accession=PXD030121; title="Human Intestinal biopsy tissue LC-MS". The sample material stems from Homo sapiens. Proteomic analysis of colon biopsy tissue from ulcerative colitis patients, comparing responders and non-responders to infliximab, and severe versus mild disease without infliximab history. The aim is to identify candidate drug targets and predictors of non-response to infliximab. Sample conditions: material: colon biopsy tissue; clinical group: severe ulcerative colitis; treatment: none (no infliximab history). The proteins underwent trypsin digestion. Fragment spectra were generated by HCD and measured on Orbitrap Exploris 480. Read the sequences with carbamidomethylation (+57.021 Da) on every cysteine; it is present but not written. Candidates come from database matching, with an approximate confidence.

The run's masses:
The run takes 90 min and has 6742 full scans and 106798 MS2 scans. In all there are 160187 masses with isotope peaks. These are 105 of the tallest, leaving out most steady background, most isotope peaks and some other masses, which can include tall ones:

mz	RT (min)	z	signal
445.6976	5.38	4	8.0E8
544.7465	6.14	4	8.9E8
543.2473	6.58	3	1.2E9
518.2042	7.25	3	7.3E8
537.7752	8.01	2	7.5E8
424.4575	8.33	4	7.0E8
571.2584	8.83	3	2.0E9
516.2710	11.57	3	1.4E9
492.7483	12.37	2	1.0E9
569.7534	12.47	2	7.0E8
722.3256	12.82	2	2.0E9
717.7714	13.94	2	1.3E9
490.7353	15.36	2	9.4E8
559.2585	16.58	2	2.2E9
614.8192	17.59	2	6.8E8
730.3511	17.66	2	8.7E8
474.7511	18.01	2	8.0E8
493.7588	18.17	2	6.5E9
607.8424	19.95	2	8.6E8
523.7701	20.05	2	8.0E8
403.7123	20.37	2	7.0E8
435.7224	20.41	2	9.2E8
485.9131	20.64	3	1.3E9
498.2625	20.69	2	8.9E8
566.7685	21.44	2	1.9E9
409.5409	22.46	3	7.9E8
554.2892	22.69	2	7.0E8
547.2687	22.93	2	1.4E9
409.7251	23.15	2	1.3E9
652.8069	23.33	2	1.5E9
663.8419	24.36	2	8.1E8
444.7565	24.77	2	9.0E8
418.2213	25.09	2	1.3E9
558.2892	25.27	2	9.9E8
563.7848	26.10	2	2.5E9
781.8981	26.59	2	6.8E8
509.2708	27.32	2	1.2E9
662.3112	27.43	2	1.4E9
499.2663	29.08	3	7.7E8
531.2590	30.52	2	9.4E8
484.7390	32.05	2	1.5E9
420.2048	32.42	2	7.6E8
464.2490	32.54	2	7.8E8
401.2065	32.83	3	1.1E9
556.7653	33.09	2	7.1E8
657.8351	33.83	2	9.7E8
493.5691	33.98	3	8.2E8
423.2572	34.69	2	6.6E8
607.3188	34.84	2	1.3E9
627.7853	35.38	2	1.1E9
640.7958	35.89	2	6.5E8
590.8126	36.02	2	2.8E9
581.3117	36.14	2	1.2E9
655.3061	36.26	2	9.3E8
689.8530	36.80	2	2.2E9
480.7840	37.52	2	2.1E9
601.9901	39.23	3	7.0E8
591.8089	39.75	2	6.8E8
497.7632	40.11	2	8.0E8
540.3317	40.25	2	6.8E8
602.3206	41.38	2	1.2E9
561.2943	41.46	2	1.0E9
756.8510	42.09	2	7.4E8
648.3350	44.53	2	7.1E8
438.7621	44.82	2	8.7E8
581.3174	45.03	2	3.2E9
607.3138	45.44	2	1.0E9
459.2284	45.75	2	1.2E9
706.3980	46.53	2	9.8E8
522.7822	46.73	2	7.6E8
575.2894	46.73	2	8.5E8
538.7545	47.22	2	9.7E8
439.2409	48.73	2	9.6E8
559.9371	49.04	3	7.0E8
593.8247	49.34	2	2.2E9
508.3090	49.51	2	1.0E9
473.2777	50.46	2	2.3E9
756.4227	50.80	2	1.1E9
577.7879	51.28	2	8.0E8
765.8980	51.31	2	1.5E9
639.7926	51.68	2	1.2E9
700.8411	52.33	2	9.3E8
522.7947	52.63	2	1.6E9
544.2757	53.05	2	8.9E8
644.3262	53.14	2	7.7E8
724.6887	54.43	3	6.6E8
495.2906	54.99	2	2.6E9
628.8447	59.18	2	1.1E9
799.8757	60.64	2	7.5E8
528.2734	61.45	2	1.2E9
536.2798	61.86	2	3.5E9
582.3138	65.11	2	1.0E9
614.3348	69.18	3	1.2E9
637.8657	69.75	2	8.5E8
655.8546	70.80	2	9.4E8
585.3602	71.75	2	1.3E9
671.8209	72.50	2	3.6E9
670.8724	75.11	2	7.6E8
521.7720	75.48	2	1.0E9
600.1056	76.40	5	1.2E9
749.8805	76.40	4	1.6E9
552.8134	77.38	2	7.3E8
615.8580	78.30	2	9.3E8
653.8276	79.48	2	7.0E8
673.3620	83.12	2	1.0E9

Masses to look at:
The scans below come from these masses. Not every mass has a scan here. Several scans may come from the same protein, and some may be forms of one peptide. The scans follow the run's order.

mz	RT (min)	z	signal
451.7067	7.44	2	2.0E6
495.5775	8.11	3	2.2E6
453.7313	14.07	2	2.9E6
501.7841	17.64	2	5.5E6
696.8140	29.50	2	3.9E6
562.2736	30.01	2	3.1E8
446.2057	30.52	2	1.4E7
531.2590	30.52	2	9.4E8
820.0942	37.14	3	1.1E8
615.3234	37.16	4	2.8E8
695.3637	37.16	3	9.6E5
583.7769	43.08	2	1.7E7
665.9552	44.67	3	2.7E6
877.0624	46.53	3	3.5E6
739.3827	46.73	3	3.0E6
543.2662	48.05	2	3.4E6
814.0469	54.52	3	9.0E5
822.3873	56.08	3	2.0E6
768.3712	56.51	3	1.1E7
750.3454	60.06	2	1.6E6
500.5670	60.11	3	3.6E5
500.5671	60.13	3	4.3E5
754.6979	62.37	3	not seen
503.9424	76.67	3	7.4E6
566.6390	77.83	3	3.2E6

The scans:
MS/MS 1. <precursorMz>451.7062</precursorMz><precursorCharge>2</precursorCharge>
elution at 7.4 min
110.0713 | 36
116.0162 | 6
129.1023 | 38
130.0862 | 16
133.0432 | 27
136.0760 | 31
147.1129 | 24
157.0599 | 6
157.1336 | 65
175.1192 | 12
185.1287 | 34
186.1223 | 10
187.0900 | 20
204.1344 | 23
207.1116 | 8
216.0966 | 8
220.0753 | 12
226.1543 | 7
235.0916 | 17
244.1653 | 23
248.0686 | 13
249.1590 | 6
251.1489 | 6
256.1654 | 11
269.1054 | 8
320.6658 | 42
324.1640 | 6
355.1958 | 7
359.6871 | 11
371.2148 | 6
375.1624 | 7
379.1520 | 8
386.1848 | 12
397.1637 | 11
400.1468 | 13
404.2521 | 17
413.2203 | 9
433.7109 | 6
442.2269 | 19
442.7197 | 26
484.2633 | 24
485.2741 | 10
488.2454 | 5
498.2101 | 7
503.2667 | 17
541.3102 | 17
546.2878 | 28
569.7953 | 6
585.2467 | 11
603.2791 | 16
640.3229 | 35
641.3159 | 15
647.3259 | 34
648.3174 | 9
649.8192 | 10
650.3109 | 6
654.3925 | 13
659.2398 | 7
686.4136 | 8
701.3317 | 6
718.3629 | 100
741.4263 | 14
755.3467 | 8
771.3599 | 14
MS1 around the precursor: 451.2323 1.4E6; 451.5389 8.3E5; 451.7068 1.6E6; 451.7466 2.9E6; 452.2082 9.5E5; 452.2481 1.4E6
Potential peptides:
1) MMHMQPK [98%]
Annotated peaks:
imm H 110.0713
y1-H2O 129.1023
y1-NH3 130.0862
y1 147.1129
y2-H2O 226.1543
a2 235.0916
y2 244.1653
y5 2+ 320.6658
y3-NH3 355.1958
y6 2+ 386.1848
int(HMQ) 397.1637
b3 400.1468
y4 503.2667
y5 640.3229
b5 659.2398
y6 771.3599

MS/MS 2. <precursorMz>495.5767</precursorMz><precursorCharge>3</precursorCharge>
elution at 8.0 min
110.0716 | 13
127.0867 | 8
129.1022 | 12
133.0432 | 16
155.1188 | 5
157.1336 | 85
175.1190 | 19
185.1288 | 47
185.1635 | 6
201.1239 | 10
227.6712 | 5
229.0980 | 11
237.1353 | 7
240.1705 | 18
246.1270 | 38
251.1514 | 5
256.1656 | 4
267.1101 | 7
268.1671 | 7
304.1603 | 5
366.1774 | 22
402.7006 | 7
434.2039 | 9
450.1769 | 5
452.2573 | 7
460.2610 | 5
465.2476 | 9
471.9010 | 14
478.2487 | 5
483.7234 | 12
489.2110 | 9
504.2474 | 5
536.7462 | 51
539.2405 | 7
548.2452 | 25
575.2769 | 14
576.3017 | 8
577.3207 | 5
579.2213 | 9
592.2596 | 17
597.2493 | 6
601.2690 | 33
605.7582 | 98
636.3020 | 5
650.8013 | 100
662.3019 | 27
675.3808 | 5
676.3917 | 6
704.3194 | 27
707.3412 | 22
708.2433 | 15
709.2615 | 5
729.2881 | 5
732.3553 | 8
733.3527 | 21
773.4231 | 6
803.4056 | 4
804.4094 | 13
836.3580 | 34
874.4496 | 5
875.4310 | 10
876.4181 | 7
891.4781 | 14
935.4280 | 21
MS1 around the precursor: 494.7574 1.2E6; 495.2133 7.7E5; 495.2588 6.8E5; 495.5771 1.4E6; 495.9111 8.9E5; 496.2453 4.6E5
Potential peptides:
1) ALVEHVKEECDR [99%]
Annotated peaks:
imm H 110.0716
imm C(cam) 133.0432
a2 157.1336
y1 175.1190
b2 185.1288
int(HV) 237.1353
int(EH) 267.1101
int(VEH) 366.1774
y10 3+ 434.2039
y3 450.1769
int(VEHV) 465.2476
y11 3+ 471.9010
y8 2+ 536.7462
y4 579.2213
y9-H2O 2+ 592.2596
y9 2+ 601.2690
y10 2+ 650.8013
y11 2+ 707.3412
y6 836.3580
y7 935.4280

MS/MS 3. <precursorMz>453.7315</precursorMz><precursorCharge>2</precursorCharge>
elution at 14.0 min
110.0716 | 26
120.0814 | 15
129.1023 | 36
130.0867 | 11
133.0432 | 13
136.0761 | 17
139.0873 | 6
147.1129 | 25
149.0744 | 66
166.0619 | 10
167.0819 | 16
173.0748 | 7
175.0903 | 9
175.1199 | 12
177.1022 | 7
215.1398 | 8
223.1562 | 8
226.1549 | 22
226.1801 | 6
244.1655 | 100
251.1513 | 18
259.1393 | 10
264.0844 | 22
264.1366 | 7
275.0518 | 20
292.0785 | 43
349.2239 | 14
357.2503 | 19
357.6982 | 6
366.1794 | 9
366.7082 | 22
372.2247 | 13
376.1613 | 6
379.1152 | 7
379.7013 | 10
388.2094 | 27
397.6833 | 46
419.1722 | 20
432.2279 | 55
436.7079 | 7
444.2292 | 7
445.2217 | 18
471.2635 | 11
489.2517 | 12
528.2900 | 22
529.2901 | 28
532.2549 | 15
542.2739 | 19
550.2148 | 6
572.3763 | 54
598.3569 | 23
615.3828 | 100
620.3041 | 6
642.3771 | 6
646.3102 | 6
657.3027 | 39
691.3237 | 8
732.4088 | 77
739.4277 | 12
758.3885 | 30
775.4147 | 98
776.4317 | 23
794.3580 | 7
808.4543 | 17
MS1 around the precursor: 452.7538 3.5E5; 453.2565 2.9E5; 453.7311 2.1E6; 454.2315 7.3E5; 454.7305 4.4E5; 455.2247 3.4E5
Potential peptides:
1) MCSK[Carbamyl]LPK [90%]
Annotated peaks:
y1-H2O 129.1023
y1-NH3 130.0867
imm C(cam) 133.0432
y1 147.1129
y2-H2O 226.1549
y2 244.1655
a2 264.0844
b2 292.0785
y3 357.2503
int(SK[Carbamyl]L) 372.2247
b3 379.1152
y6-NH3 2+ 379.7013
y6 2+ 388.2094
int(CSK[Carbamyl]) 419.1722
precursor-NH3 2+ 445.2217
int(CSK[Carbamyl]L) 532.2549
b4 550.2148
y5-NH3 598.3569
y5 615.3828
y6-NH3 758.3885
y6 775.4147

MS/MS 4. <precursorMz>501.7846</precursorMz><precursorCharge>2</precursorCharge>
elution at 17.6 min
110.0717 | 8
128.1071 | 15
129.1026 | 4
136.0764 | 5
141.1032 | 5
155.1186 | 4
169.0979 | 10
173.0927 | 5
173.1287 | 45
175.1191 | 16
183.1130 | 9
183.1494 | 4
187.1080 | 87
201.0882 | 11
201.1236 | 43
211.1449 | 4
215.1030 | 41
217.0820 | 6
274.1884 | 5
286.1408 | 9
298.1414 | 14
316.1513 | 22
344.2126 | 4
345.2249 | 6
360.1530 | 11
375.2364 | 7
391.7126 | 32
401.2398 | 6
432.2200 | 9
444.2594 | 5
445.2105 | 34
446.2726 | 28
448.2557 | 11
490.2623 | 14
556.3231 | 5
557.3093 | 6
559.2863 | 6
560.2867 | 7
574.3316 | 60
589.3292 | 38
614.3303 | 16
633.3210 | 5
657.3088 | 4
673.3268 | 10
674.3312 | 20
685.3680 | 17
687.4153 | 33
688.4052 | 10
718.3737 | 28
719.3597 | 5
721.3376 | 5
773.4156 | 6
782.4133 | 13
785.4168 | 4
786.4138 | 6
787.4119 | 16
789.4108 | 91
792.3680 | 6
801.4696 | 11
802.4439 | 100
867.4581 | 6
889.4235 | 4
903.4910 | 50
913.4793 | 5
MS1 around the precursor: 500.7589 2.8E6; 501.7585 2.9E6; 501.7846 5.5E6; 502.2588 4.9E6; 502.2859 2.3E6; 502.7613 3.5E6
Potential peptides:
1) VTDIQTAVR [99%]
Annotated peaks:
a2 173.1287
y1 175.1191
b2-H2O 183.1130
b2 201.1236
y2 274.1884
b3-H2O 298.1414
b3 316.1513
y6 2+ 344.2126
y3 345.2249
y4 446.2726
y5-H2O 556.3231
y5-NH3 557.3093
y5 574.3316
y6 687.4153
y7-NH3 785.4168
y7 802.4439
y8 903.4910

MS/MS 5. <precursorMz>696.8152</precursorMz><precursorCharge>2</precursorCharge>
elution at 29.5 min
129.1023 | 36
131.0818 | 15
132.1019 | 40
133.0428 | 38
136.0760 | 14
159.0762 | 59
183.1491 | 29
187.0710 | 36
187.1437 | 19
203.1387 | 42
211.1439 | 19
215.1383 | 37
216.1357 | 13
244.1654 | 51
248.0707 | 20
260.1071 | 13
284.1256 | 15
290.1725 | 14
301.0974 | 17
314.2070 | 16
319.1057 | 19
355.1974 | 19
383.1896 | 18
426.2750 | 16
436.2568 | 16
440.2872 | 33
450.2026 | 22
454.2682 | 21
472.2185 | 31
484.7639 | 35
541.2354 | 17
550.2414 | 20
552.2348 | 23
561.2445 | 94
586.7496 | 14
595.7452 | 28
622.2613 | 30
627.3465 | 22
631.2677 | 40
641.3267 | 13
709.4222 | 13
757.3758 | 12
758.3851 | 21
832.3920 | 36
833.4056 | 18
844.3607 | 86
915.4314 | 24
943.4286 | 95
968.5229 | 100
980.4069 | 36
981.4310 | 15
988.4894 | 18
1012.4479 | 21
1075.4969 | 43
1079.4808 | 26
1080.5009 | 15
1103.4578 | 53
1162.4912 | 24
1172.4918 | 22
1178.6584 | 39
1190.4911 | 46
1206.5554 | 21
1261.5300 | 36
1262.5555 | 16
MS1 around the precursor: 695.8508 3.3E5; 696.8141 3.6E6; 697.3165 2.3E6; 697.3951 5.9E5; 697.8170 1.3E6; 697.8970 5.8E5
Potential peptides:
1) GEMSRPGEVCSAL [99%]
Annotated peaks:
y1 132.1019
imm C(cam) 133.0428
a2 159.0762
b2 187.0710
y2 203.1387
int(CS) 248.0707
int(VC) 260.1071
int(PGE) 284.1256
y3 290.1725
int(CSA-H2O) 301.0974
int(CSA) 319.1057
int(PGEV) 383.1896
y4 450.2026
b9 2+ 472.2185
b10 2+ 552.2348
b5 561.2445
b11-H2O 2+ 586.7496
b11 2+ 595.7452
b12-H2O 2+ 622.2613
b12 2+ 631.2677
y8 832.3920
b8 844.3607
a9 915.4314
b9 943.4286
y9 988.4894
b10 1103.4578
a11 1162.4912
b11-H2O 1172.4918
b11 1190.4911
y11 1206.5554
b12 1261.5300

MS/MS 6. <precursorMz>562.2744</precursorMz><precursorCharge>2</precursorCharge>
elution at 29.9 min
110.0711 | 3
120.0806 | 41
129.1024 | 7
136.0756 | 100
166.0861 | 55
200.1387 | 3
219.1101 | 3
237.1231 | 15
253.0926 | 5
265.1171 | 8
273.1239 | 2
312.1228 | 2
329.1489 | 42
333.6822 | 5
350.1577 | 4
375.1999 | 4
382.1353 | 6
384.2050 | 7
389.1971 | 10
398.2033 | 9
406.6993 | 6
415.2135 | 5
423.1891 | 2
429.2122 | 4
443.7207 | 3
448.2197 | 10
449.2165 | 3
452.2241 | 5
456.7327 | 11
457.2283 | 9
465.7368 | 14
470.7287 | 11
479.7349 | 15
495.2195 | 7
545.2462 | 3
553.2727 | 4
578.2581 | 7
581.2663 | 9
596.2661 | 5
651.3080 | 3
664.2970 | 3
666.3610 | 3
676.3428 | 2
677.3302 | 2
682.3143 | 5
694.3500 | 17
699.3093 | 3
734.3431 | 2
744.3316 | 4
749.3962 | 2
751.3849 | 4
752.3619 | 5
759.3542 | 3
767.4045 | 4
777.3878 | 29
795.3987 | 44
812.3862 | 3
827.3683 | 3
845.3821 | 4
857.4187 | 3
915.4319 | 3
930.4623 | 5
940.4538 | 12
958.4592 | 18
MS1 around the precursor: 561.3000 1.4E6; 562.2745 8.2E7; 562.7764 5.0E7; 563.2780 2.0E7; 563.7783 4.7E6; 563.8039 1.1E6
Potential peptides:
1) AKHDELTYF [99%]
Annotated peaks:
imm H 110.0711
imm F 120.0806
imm Y 136.0756
y1 166.0861
b2 200.1387
int(TY-CO) 237.1231
int(HD) 253.0926
int(TY) 265.1171
y2 329.1489
int(HDE) 382.1353
b7-H2O 2+ 389.1971
b7 2+ 398.2033
b4 452.2241
b8-H2O 2+ 470.7287
b8 2+ 479.7349
int(HDEL) 495.2195
precursor-H2O 2+ 553.2727
b5 581.2663
b6-H2O 676.3428
b6-NH3 677.3302
b6 694.3500
a7 767.4045
b7-H2O 777.3878
b7 795.3987
a8 930.4623
b8-H2O 940.4538
b8 958.4592

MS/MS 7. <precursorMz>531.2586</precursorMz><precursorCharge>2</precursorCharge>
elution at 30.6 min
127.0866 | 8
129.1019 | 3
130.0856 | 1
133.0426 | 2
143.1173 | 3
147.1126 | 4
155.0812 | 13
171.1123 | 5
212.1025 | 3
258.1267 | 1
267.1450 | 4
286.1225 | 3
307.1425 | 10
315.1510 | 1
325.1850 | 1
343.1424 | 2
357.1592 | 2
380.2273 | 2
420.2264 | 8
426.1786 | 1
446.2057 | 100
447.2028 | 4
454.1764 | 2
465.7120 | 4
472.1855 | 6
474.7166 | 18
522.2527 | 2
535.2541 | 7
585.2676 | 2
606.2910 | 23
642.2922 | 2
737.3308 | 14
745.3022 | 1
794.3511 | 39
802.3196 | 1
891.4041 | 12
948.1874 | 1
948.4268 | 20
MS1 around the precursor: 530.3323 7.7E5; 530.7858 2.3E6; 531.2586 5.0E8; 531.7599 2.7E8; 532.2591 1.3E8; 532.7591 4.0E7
Potential peptides:
1) LGPGMADICK [99%]
Annotated peaks:
int(GP-CO) 127.0866
y1-H2O 129.1019
y1-NH3 130.0856
imm C(cam) 133.0426
a2 143.1173
y1 147.1126
int(GP) 155.0812
b2 171.1123
int(GPG) 212.1025
int(PGM) 286.1225
y2 307.1425
b4 325.1850
int(GPGM) 343.1424
int(PGMA) 357.1592
y3 420.2264
y8 2+ 446.2057
y9-H2O 2+ 465.7120
int(PGMAD) 472.1855
y9 2+ 474.7166
precursor-H2O 2+ 522.2527
y4 535.2541
int(PGMADI) 585.2676
y5 606.2910
b7 642.2922
y6 737.3308
y7 794.3511
y8 891.4041
y9 948.4268

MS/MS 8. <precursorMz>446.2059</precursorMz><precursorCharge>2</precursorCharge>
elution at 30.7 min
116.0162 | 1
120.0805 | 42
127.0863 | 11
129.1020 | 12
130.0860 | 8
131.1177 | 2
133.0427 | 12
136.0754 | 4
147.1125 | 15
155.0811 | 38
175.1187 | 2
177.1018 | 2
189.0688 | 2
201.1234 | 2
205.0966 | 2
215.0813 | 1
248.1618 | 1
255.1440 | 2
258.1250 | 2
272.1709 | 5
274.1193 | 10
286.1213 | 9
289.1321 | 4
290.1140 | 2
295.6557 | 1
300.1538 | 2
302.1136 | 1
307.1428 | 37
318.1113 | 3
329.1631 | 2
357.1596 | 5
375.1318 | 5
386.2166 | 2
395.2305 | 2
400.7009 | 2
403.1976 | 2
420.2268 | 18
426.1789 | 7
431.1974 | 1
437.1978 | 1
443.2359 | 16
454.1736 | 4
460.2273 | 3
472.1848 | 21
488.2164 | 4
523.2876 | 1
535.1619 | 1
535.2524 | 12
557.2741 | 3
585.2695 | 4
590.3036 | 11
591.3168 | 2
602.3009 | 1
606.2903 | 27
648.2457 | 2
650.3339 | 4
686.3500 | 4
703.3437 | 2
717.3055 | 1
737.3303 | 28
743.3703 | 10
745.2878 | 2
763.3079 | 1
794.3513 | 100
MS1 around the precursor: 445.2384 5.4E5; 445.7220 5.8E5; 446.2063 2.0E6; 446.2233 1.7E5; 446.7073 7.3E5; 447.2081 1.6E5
Against scan 7, the neutral mass is about 170.11 Da lighter. The two peak together, so the shorter may have broken off the longer in the ion source. Recurring here: scan 7's y1, y2, y3, y4, y5, y6 and y7. Shifted by that mass: scan 7's b4 to 155.0811 (b2 here), b7 to 472.1848 (b5 here).
Potential peptides:
1) PGMADICK [99%]
Annotated peaks:
a2 127.0863
y1-H2O 129.1020
y1-NH3 130.0860
imm C(cam) 133.0427
y1 147.1125
b2 155.0811
int(GM) 189.0688
a3 258.1250
int(IC) 274.1193
b3 286.1213
y2-H2O 289.1321
y2-NH3 290.1140
int(ADI) 300.1538
y2 307.1428
int(MAD) 318.1113
a4 329.1631
b4 357.1596
int(GMAD) 375.1318
y3-NH3 403.1976
y3 420.2268
int(MADI) 431.1974
precursor-H2O 2+ 437.1978
b5-H2O 454.1736
b5 472.1848
y4 535.2524
a6 557.2741
b6 585.2695
y5 606.2903
y6 737.3303
y7 794.3513

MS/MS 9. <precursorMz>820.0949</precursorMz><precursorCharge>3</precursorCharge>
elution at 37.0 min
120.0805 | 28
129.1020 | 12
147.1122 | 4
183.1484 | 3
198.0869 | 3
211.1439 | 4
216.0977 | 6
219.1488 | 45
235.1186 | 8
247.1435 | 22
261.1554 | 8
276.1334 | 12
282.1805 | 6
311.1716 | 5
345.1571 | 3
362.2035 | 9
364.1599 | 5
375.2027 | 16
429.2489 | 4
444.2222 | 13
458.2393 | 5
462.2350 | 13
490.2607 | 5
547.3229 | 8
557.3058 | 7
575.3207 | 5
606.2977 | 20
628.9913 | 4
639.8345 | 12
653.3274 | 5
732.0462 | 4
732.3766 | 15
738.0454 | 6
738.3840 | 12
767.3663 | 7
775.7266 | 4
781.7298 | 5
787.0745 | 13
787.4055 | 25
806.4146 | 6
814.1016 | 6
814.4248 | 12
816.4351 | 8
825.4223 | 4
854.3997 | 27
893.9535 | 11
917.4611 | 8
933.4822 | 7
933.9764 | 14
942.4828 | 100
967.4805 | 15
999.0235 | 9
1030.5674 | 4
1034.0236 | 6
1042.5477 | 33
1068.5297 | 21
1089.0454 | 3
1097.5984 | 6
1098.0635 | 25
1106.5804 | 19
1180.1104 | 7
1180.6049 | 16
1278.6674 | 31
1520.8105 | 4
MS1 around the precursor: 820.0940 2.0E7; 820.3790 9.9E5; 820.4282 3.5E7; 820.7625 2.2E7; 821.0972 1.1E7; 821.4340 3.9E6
Potential peptides:
1) VFQSLPHENKPLTLSNYQTNK [99%]
Annotated peaks:
imm F 120.0805
y1-H2O 129.1020
y1 147.1122
int(LP-CO) 183.1484
int(QS-H2O) 198.0869
int(LP) 211.1439
int(QS) 216.0977
a2 219.1488
int(PH) 235.1186
b2 247.1435
y2 261.1554
int(FQ) 276.1334
y3 362.2035
int(PHE) 364.1599
b3 375.2027
b4-H2O 444.2222
b4 462.2350
y4 490.2607
a5 547.3229
b5-H2O 557.3058
b5 575.3207
int(PHENK) 606.2977
y11 2+ 639.8345
y5 653.3274
y19 3+ 738.0454
y19 3+ iso1 738.3840
y6 767.3663
y20 3+ 787.0745
y20 3+ iso1 787.4055
precursor-H2O 3+ 814.1016
precursor-NH3 3+ 814.4248
y14 2+ 825.4223
y7 854.3997
y15 2+ 893.9535
y16-H2O 2+ 933.4822
y16-NH3 2+ 933.9764
y16 2+ 942.4828
y8 967.4805
y17 2+ 999.0235
y18-NH3 2+ 1034.0236
y18 2+ 1042.5477
y9 1068.5297
y19-NH3 2+ 1098.0635
y19 2+ 1106.5804
y20 2+ 1180.1104
b10 1180.6049
y11 1278.6674
y13 1520.8105

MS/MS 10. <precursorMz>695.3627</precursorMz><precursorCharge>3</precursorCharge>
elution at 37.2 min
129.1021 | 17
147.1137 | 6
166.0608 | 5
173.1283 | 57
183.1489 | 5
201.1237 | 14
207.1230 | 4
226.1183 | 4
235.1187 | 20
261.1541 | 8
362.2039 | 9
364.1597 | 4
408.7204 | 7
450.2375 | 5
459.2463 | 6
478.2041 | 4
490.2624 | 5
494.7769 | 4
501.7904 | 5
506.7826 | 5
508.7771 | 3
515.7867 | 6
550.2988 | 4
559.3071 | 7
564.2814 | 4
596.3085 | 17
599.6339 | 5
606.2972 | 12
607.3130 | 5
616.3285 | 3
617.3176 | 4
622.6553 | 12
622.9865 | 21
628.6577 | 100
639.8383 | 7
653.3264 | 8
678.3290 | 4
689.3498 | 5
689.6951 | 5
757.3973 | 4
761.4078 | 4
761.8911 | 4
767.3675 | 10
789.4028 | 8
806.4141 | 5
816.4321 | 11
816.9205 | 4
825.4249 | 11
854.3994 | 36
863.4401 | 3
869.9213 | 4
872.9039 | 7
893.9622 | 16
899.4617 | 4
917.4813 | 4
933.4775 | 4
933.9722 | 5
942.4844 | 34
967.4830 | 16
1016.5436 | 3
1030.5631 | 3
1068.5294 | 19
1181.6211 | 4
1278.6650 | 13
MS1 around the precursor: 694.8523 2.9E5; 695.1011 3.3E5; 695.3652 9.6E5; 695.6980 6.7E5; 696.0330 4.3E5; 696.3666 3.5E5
Compared with scan 9, this peptide measures about 374.20 Da lighter. The two peak together, so the shorter may have broken off the longer in the ion source. The peaks in common include that scan's y7, y8, y9, y11, y11 2+, y14 2+, y15 2+ and y16 2+. Moved by the same mass: that scan's b5 to 201.1237 (b2 here), b10 to 806.4141 (b7 here).
Potential peptides:
1) SLPHENKPLTLSNYQTNK [99%]
Annotated peaks:
y1-H2O 129.1021
y1 147.1137
a2 173.1283
b2 201.1237
int(PH-CO) 207.1230
int(PH) 235.1187
y2 261.1541
y3 362.2039
int(PHE) 364.1597
int(PHEN) 478.2041
y4 490.2624
b9 2+ 508.7771
b10-H2O 2+ 550.2988
b10 2+ 559.3071
b5 564.2814
y15 3+ 596.3085
int(PHENK) 606.2972
y16 3+ 628.6577
y11 2+ 639.8383
y5 653.3264
b6 678.3290
precursor-H2O 3+ 689.3498
precursor-NH3 3+ 689.6951
y6 767.3675
b7-NH3 789.4028
b7 806.4141
y14-H2O 2+ 816.4321
y14-NH3 2+ 816.9205
y14 2+ 825.4249
y7 854.3994
y15 2+ 893.9622
y16-H2O 2+ 933.4775
y16-NH3 2+ 933.9722
y16 2+ 942.4844
y8 967.4830
b9 1016.5436
y9 1068.5294
y10 1181.6211
y11 1278.6650

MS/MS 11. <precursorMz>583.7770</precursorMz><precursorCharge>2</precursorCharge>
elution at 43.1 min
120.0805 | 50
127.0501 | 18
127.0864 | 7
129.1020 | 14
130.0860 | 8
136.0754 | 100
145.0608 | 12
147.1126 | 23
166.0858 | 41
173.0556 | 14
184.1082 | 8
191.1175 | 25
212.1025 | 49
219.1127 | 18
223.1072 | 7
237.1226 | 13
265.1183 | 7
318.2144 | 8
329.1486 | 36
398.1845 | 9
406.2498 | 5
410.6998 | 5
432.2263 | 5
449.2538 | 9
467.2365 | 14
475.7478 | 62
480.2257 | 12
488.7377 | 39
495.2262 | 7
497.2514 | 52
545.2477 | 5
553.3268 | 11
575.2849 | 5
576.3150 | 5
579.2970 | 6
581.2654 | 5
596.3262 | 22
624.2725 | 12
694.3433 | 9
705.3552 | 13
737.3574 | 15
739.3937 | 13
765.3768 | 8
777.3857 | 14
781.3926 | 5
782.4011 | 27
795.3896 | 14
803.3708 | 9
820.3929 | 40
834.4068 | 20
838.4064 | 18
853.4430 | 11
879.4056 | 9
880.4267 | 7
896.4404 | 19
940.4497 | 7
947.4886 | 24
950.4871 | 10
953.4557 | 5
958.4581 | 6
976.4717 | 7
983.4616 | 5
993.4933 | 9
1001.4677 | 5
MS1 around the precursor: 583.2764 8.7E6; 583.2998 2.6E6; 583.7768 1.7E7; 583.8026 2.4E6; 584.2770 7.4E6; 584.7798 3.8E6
Against scan 6, this peptide measures about 43.01 Da heavier. The peaks in common include scan 6's y1 and y2. Shifted by that mass: scan 6's b4 to 495.2262, b5 to 624.2725, b6 to 737.3574, b7 to 838.4064, b8 to 1001.4677.
Potential peptides:
1) AK[Carbamyl]HDELTYF [85%]
Annotated peaks:
imm F 120.0805
imm Y 136.0754
y1 166.0858
y2 329.1486
b7-H2O 2+ 410.6998
a4 467.2365
b4 495.2262
b5 624.2725
b6 737.3574
b7-H2O 820.3929
b7 838.4064
b8-H2O 983.4616
b8 1001.4677

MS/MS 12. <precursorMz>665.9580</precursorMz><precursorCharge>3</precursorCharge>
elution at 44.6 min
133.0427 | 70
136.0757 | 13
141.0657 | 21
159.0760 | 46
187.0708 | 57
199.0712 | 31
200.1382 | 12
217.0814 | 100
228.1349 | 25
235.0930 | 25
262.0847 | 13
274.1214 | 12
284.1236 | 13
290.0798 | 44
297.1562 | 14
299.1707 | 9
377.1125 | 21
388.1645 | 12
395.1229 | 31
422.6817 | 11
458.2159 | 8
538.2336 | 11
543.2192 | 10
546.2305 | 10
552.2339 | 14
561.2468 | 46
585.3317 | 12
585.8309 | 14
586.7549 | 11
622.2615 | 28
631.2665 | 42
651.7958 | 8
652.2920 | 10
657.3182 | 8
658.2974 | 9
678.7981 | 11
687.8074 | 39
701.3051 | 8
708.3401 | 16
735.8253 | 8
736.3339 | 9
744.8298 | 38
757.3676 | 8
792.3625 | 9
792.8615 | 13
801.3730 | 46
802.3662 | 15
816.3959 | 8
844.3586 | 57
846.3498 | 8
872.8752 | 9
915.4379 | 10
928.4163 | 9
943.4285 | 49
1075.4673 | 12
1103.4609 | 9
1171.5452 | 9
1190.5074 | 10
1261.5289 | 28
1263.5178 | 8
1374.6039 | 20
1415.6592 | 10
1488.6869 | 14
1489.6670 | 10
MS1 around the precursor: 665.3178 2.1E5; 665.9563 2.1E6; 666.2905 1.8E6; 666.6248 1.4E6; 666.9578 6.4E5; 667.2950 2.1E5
Compared with scan 5, the neutral mass is about 603.24 Da heavier. Recurring here: scan 5's b5, b8, b9, b10, b10 2+, b11, b12 and b12 2+.
Potential peptides:
1) GEMSRPGEVCSALNLCES [99%]
Annotated peaks:
imm C(cam) 133.0427
a2 159.0760
b2 187.0708
int(LN-CO) 200.1382
y2-H2O 217.0814
int(LN) 228.1349
y2 235.0930
int(CE-CO) 262.0847
int(LC) 274.1214
int(PGE) 284.1236
int(CE) 290.0798
int(ALN) 299.1707
y3-H2O 377.1125
int(NLC) 388.1645
y3 395.1229
b8 2+ 422.6817
int(PGEVC) 543.2192
b10 2+ 552.2339
b5 561.2468
b12 2+ 631.2665
b6 658.2974
b13-H2O 2+ 678.7981
b13 2+ 687.8074
b14-H2O 2+ 735.8253
b14 2+ 744.8298
b15-H2O 2+ 792.3625
b15-NH3 2+ 792.8615
b15 2+ 801.3730
b8 844.3586
b16-NH3 2+ 872.8752
a9 915.4379
b9 943.4285
a10 1075.4673
b10 1103.4609
b11 1190.5074
b12 1261.5289
y11-H2O 1263.5178
b13 1374.6039

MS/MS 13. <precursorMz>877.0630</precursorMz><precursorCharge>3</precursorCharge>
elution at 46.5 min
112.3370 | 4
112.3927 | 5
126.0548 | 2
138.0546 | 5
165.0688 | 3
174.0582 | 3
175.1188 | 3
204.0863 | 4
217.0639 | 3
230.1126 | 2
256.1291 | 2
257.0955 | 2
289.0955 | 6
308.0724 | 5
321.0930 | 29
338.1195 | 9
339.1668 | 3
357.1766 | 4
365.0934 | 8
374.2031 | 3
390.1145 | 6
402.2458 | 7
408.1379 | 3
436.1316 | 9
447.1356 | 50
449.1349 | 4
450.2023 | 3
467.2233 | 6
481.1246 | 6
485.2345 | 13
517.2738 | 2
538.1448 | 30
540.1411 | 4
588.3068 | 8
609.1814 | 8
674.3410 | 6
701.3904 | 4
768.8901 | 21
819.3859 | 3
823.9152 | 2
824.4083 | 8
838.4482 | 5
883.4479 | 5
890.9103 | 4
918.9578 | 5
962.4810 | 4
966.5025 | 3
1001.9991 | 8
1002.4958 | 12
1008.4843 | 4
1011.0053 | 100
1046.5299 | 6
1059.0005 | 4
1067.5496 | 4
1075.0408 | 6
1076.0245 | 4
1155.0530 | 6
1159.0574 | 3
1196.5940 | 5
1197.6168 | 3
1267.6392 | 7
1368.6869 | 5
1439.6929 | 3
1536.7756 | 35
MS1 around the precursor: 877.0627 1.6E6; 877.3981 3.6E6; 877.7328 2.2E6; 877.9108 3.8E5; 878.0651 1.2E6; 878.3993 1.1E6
Potential peptides:
1) [Acetyl]-MM[Oxidation]CGAPSATQPATAETQHIADQVR [85%]
2) [Acetyl]-M[Oxidation]MCGAPSATQPATAETQHIADQVR [15%]
Localization is not certain.
Annotated peaks under the best match:
b1 174.0582
y1 175.1188
int(TQ) 230.1126
int(APS) 256.1291
b2-CH4SO 257.0955
int(CGA) 289.0955
int(M[Oxidation]C) 308.0724
b2 321.0930
int(PSAT) 357.1766
int(M[Oxidation]CG) 365.0934
y3 402.2458
int(M[Oxidation]CGA) 436.1316
b3 481.1246
int(PSATQ) 485.2345
y4 517.2738
b4 538.1448
y5 588.3068
b5 609.1814
y6 701.3904
y14 2+ 768.8901
y23 3+ 819.3859
y15-H2O 2+ 823.9152
y15-NH3 2+ 824.4083
y7 838.4482
y16 2+ 883.4479
y17 2+ 918.9578
y18 2+ 962.4810
y8 966.5025
y19-H2O 2+ 1001.9991
y19-NH3 2+ 1002.4958
y19 2+ 1011.0053
y20 2+ 1046.5299
y9 1067.5496
y21 2+ 1075.0408
y22 2+ 1155.0530
y10 1196.5940
y11 1267.6392
y12 1368.6869
y14 1536.7756

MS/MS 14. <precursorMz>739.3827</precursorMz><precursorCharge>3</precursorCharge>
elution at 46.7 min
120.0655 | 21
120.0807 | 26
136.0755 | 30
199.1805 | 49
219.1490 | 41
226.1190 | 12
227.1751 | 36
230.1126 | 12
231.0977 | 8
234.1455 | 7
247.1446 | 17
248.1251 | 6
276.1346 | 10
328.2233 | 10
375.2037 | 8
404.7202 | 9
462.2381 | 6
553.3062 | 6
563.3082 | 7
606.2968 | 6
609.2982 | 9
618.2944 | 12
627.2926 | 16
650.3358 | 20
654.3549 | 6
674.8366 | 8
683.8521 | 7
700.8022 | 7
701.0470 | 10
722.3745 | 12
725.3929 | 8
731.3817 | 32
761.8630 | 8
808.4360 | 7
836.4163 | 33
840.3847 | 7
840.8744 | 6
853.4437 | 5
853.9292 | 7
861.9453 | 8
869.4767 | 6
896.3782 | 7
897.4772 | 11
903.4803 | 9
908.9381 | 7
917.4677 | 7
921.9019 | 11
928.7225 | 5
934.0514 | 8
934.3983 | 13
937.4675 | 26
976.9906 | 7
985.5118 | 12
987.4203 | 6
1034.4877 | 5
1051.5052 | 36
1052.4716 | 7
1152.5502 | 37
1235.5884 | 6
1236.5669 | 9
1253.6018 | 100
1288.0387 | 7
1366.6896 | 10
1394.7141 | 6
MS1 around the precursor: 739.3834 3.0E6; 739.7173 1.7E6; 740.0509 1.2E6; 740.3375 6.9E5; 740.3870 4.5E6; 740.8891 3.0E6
Compared with scan 9, the neutral mass is about 242.14 Da lighter. Recurring here: that scan's b2, b3 and b4. Moved by the same mass, divided by the ion's charge: scan 9's y3 to 120.0655 (y1 here), y4 to 248.1251 (y2 here), y19 2+ to 985.5118 (y17 2+ here).
Potential peptides:
1) VFQSLPHENKPLTLSNYQT [85%]
Annotated peaks:
y1 120.0655
imm F 120.0807
imm Y 136.0755
a2 219.1490
y2-H2O 230.1126
y2-NH3 231.0977
b2 247.1446
y2 248.1251
int(LTL) 328.2233
b3 375.2037
b4 462.2381
int(PHENK) 606.2968
b6-H2O 654.3549
b16 2+ 903.4803
y17-NH3 2+ 976.9906
y17 2+ 985.5118

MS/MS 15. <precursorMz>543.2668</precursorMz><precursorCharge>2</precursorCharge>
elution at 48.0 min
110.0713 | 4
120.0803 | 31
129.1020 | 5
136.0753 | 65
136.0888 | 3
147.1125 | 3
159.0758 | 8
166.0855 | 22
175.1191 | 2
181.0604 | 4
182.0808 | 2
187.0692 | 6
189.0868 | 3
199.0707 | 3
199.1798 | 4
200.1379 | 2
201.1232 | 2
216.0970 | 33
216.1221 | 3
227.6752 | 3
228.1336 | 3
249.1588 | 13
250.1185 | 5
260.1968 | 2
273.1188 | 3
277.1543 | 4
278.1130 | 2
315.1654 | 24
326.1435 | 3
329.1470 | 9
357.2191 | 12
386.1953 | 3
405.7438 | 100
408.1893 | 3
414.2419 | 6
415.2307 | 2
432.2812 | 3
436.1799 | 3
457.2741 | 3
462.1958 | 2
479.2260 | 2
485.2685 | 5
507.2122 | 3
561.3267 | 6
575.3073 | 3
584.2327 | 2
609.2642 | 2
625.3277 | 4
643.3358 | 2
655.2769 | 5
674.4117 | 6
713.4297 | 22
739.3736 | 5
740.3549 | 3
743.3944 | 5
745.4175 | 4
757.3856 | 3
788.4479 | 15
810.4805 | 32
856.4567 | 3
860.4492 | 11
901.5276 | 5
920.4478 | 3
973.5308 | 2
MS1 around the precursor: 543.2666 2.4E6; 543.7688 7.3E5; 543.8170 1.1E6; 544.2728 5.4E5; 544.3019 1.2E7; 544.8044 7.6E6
Potential peptides:
1) SQVVAGTNYF [99%]
Annotated peaks:
imm F 120.0803
imm Y 136.0753
y1 166.0855
b2-NH3 199.0707
b2 216.0970
int(VAG) 228.1336
int(GTN) 273.1188
b3 315.1654
y2 329.1470
b4 414.2419
int(GTNY) 436.1799
a5 457.2741
b5 485.2685
y5-NH3 584.2327
b7-H2O 625.3277
b7 643.3358
y6-NH3 655.2769
b8-H2O 739.3736
b8-NH3 740.3549
b8 757.3856
b9 920.4478

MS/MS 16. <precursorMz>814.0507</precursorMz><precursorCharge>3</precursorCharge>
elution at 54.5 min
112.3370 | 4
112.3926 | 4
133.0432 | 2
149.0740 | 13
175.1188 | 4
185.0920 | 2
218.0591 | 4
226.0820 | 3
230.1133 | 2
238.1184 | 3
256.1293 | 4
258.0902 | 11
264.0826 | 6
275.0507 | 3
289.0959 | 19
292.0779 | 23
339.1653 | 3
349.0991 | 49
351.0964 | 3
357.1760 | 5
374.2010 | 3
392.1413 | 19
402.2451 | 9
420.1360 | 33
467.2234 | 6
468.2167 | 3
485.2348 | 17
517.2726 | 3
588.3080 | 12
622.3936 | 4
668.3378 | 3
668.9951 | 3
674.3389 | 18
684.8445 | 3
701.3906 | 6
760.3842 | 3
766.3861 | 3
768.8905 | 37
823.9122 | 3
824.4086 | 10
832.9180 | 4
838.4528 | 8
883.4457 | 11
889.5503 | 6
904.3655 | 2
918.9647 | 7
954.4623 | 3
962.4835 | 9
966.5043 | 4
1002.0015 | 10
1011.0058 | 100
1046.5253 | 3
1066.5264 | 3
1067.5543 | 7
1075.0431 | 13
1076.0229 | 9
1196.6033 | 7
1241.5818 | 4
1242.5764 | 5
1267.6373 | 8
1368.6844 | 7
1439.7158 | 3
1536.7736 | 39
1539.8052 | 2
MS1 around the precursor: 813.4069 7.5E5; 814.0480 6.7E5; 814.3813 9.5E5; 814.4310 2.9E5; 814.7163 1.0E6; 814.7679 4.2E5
Against scan 13, this peptide measures about 189.04 Da lighter. Shared peaks include scan 13's y14, y14 2+, y16 2+, y17 2+, y18 2+, y19 2+, y20 2+ and y21 2+. Shifted by that mass: that scan's b4 to 349.0991 (b3 here), b5 to 420.1360 (b4 here).
Potential peptides:
1) MCGAPSATQPATAETQHIADQVR [99%]
Annotated peaks:
imm C(cam) 133.0432
y1 175.1188
int(PS) 185.0920
int(CG) 218.0591
int(TQ) 230.1133
int(APS-H2O) 238.1184
int(APS) 256.1293
a2 264.0826
int(CGA) 289.0959
b2 292.0779
b3 349.0991
int(PSAT) 357.1760
a4 392.1413
y3 402.2451
b4 420.1360
int(PSATQ) 485.2348
y4 517.2726
y5 588.3080
y12 2+ 684.8445
y6 701.3906
y14-NH3 2+ 760.3842
y14 2+ 768.8905
y15-H2O 2+ 823.9122
y15-NH3 2+ 824.4086
y15 2+ 832.9180
y7 838.4528
y16 2+ 883.4457
b9 904.3655
y17 2+ 918.9647
y18 2+ 962.4835
y8 966.5043
y19-H2O 2+ 1002.0015
y19 2+ 1011.0058
y20 2+ 1046.5253
y21-NH3 2+ 1066.5264
y9 1067.5543
y21 2+ 1075.0431
y10 1196.6033
y11 1267.6373
y12 1368.6844
y13 1439.7158
y14 1536.7736

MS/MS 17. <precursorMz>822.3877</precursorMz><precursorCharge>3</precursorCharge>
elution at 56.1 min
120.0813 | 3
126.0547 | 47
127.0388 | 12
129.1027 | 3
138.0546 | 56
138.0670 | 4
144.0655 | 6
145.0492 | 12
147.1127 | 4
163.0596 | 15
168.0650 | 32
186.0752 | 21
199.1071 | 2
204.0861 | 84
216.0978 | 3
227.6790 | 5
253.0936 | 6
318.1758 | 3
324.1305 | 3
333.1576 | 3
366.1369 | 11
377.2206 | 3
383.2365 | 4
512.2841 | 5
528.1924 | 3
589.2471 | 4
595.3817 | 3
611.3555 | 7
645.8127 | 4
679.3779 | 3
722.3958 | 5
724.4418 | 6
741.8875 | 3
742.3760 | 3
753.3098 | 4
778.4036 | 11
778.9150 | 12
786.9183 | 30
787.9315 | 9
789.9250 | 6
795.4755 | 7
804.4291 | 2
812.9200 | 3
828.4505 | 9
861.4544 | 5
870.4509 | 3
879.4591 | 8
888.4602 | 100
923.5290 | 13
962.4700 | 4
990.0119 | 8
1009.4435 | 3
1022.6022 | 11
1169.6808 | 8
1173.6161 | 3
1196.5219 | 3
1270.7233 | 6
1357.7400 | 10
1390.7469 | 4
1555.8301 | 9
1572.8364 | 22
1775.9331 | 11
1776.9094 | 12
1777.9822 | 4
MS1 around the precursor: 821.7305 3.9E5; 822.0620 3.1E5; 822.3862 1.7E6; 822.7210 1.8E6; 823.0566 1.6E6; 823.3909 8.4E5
Potential peptides:
1) TN[Glycan:HexNAc2Hex3]STFVQALVEHVK [90%]
Annotated peaks:
imm F 120.0813
y1-H2O 129.1027
oxonium HexNAc fragment 138.0546
oxonium HexNAc fragment 144.0655
y1 147.1127
oxonium HexNAc-2H2O 168.0650
oxonium HexNAc-H2O 186.0752
oxonium HexNAc 204.0861
b2 216.0978
oxonium HexHexNAc 366.1369
y3 383.2365
y4 512.2841
oxonium Hex2HexNAc 528.1924
y5 611.3555
y12 2+ 679.3779
y6 724.4418
Y0 2+ 786.9183
y7 795.4755
Y1 2+ 888.4602
y8 923.5290
Y2 2+ 990.0119
y9 1022.6022
y10 1169.6808
y11 1270.7233
y12 1357.7400
Y0 1572.8364
Y1 1775.9331

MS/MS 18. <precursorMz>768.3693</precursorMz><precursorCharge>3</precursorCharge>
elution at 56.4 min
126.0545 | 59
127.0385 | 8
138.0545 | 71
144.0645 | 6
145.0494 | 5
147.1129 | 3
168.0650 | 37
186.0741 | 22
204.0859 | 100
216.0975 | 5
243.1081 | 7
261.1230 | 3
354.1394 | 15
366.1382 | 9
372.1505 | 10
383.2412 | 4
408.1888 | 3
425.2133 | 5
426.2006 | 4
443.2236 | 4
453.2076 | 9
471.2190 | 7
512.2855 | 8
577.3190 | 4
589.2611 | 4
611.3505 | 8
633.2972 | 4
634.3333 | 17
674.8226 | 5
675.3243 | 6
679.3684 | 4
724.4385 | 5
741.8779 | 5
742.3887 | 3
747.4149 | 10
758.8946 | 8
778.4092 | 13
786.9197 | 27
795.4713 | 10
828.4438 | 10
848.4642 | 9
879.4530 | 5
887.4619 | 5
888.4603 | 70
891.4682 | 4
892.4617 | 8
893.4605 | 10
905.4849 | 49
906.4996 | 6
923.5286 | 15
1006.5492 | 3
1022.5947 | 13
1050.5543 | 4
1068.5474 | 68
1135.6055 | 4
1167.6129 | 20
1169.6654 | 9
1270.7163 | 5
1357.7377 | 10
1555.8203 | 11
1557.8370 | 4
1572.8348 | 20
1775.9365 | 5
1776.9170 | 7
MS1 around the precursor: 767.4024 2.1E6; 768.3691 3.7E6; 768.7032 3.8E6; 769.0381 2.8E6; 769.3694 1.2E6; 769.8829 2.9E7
Potential peptides:
1) TN[Glycan:HexNAc2Hex2]STFVQALVEHVK [90%]
Annotated peaks:
oxonium HexNAc fragment 138.0545
oxonium HexNAc fragment 144.0645
y1 147.1129
oxonium HexNAc-2H2O 168.0650
oxonium HexNAc-H2O 186.0741
oxonium HexNAc 204.0859
b2 216.0975
oxonium HexHexNAc 366.1382
y3 383.2412
y4 512.2855
y5 611.3505
y12 2+ 679.3684
y6 724.4385
Y0 2+ 786.9197
y7 795.4713
Y1 2+ 888.4603
y8-NH3 906.4996
y8 923.5286
y9 1022.5947
y10 1169.6654
y11 1270.7163
y12 1357.7377
Y0 1572.8348
Y1 1775.9365

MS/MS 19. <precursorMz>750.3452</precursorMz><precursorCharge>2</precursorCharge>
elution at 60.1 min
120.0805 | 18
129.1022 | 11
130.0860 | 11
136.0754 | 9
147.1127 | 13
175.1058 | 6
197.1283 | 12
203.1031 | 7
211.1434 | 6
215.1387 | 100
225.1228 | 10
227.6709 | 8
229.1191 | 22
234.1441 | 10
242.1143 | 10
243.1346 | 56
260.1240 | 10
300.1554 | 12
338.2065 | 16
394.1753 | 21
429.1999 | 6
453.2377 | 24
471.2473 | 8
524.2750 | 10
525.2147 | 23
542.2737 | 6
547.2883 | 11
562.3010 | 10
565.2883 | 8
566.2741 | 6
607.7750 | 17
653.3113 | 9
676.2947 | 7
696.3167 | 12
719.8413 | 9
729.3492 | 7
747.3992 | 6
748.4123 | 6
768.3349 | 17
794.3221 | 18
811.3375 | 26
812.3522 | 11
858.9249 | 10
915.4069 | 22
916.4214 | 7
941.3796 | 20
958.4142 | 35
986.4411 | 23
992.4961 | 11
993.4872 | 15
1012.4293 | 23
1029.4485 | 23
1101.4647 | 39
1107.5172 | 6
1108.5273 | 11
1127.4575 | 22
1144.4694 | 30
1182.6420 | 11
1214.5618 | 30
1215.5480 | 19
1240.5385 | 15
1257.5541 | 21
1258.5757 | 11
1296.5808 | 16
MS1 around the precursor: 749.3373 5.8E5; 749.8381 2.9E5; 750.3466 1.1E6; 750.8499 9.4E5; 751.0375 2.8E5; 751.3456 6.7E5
Potential peptides:
1) EILDAFDK[Carbamyl]MCSK [90%]
Annotated peaks:
imm F 120.0805
y1-H2O 129.1022
y1-NH3 130.0860
y1 147.1127
a2 215.1387
b2-H2O 225.1228
int(LD) 229.1191
y2 234.1441
b2 243.1346
int(LDA) 300.1554
b3-H2O 338.2065
y3 394.1753
b4-H2O 453.2377
b4 471.2473
b5-H2O 524.2750
y4 525.2147
b5 542.2737
y5 696.3167
y6-NH3 794.3221
y6 811.3375
y7-NH3 941.3796
y7 958.4142
y8-NH3 1012.4293
y8 1029.4485
y9-NH3 1127.4575
y9 1144.4694
y10-NH3 1240.5385
y10 1257.5541

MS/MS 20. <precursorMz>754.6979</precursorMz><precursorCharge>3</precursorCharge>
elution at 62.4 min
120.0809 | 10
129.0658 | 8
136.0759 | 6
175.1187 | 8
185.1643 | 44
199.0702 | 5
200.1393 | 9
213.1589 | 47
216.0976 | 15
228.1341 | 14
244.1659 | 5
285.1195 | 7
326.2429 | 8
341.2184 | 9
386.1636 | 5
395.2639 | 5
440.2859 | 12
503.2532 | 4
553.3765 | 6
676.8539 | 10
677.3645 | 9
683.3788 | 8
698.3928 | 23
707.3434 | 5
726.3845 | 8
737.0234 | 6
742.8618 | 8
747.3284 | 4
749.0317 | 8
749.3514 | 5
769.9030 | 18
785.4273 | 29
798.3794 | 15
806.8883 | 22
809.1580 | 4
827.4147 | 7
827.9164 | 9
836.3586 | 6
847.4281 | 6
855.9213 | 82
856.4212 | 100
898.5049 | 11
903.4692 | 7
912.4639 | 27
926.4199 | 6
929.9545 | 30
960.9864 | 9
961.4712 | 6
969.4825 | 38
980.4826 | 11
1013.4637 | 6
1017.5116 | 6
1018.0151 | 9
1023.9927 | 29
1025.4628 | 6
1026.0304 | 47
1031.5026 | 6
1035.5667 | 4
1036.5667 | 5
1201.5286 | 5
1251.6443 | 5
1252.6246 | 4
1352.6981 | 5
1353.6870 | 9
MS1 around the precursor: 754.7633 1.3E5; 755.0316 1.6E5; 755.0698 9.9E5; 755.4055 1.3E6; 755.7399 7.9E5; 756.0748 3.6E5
Compared with scan 2, this peptide measures about 777.36 Da heavier. Recurring here: scan 2's y1, y6 and y11 2+.
Potential peptides:
1) TNSTFVQALVEHVKEECDR [99%]
Annotated peaks:
imm F 120.0809
y1 175.1187
b2-NH3 199.0702
b2 216.0976
b3-H2O 285.1195
b4-H2O 386.1636
y11 2+ 707.3434
y12 2+ 742.8618
precursor-NH3 3+ 749.0317
y13-NH3 2+ 798.3794
y13 2+ 806.8883
y6 836.3586
y14-H2O 2+ 847.4281
y14 2+ 856.4212
y15 2+ 929.9545
y16 2+ 980.4826
y17 2+ 1023.9927
y9 1201.5286

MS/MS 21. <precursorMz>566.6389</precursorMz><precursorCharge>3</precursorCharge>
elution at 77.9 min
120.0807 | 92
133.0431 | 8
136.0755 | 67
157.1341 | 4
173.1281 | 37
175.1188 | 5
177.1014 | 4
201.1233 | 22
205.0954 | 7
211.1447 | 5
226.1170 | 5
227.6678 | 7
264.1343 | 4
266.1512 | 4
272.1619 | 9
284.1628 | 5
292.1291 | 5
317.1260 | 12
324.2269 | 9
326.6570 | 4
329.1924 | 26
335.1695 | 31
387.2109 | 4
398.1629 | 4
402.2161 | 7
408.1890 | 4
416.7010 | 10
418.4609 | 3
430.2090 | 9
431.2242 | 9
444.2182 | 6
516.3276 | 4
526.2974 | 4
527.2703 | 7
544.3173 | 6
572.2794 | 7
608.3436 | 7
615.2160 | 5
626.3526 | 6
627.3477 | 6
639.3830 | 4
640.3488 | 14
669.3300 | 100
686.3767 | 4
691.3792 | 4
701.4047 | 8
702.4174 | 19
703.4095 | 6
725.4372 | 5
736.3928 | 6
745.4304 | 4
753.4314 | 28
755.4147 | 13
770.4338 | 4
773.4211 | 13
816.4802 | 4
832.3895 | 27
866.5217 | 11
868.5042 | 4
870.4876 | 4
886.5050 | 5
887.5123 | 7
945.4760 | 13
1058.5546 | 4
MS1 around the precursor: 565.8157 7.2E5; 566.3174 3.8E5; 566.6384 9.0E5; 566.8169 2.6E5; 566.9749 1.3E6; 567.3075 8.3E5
Potential peptides:
1) MANIPLLLYPQDGPR [99%]
Annotated peaks:
imm Y 136.0755
y1 175.1188
int(IP) 211.1447
int(PQ) 226.1170
b3 317.1260
int(IPL) 324.2269
y6-NH3 2+ 326.6570
y3 329.1924
y6 2+ 335.1695
int(PQDG) 398.1629
a4 402.2161
y7-NH3 2+ 408.1890
y7 2+ 416.7010
b4 430.2090
y4 444.2182
b5 527.2703
y5 572.2794
b6 640.3488
y6 669.3300
a7 725.4372
b7-NH3 736.3928
b7 753.4314
y7 832.3895
b8 866.5217
y8 945.4760
y9 1058.5546

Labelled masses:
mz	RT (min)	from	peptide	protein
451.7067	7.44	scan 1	MMHMQPK	PSAP
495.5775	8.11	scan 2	ALVEHVKEECDR	PSAP
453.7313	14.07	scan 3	MCSK[Carbamyl]LPK	PSAP
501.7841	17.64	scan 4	VTDIQTAVR	PSAP
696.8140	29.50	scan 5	GEMSRPGEVCSAL	PSAP
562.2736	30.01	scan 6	AKHDELTYF	CSTB
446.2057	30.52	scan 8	PGMADICK	PSAP
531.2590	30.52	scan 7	LGPGMADICK	PSAP
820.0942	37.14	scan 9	VFQSLPHENKPLTLSNYQTNK	CSTB
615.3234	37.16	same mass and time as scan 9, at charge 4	VFQSLPHENKPLTLSNYQTNK	CSTB
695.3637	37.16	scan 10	SLPHENKPLTLSNYQTNK	CSTB
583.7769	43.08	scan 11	AK[Carbamyl]HDELTYF	CSTB
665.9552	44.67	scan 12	GEMSRPGEVCSALNLCES	PSAP
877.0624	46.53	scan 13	[Acetyl]-MM[Oxidation]CGAPSATQPATAETQHIADQVR (site uncertain)	CSTB
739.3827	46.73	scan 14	VFQSLPHENKPLTLSNYQT	CSTB
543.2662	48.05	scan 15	SQVVAGTNYF	CSTB
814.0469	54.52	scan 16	MCGAPSATQPATAETQHIADQVR	CSTB
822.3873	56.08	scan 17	TN[Glycan:HexNAc2Hex3]STFVQALVEHVK	PSAP
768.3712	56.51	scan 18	TN[Glycan:HexNAc2Hex2]STFVQALVEHVK	PSAP
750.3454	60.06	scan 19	EILDAFDK[Carbamyl]MCSK	PSAP
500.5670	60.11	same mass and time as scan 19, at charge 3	EILDAFDK[Carbamyl]MCSK	PSAP
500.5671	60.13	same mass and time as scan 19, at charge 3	EILDAFDK[Carbamyl]MCSK	PSAP
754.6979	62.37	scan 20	TNSTFVQALVEHVKEECDR	PSAP
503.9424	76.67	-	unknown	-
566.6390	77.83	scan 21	MANIPLLLYPQDGPR	PSAP

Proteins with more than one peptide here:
- Scans 1, 2, 3, 4, 5, 7, 8, 12, 17, 18, 19, 20 and 21: 12 peptides of Prosaposin (PSAP, P07602). These scans cover residues 123-140, 172-186, 205-242, 256-262 and 337-351 of its 524 residues.
- Scans 6, 9, 10, 11, 13, 14, 15 and 16: 7 peptides of Cystatin-B (CSTB, P04080). These scans cover residues 1-24, 45-54 and 69-98 of its 98 residues.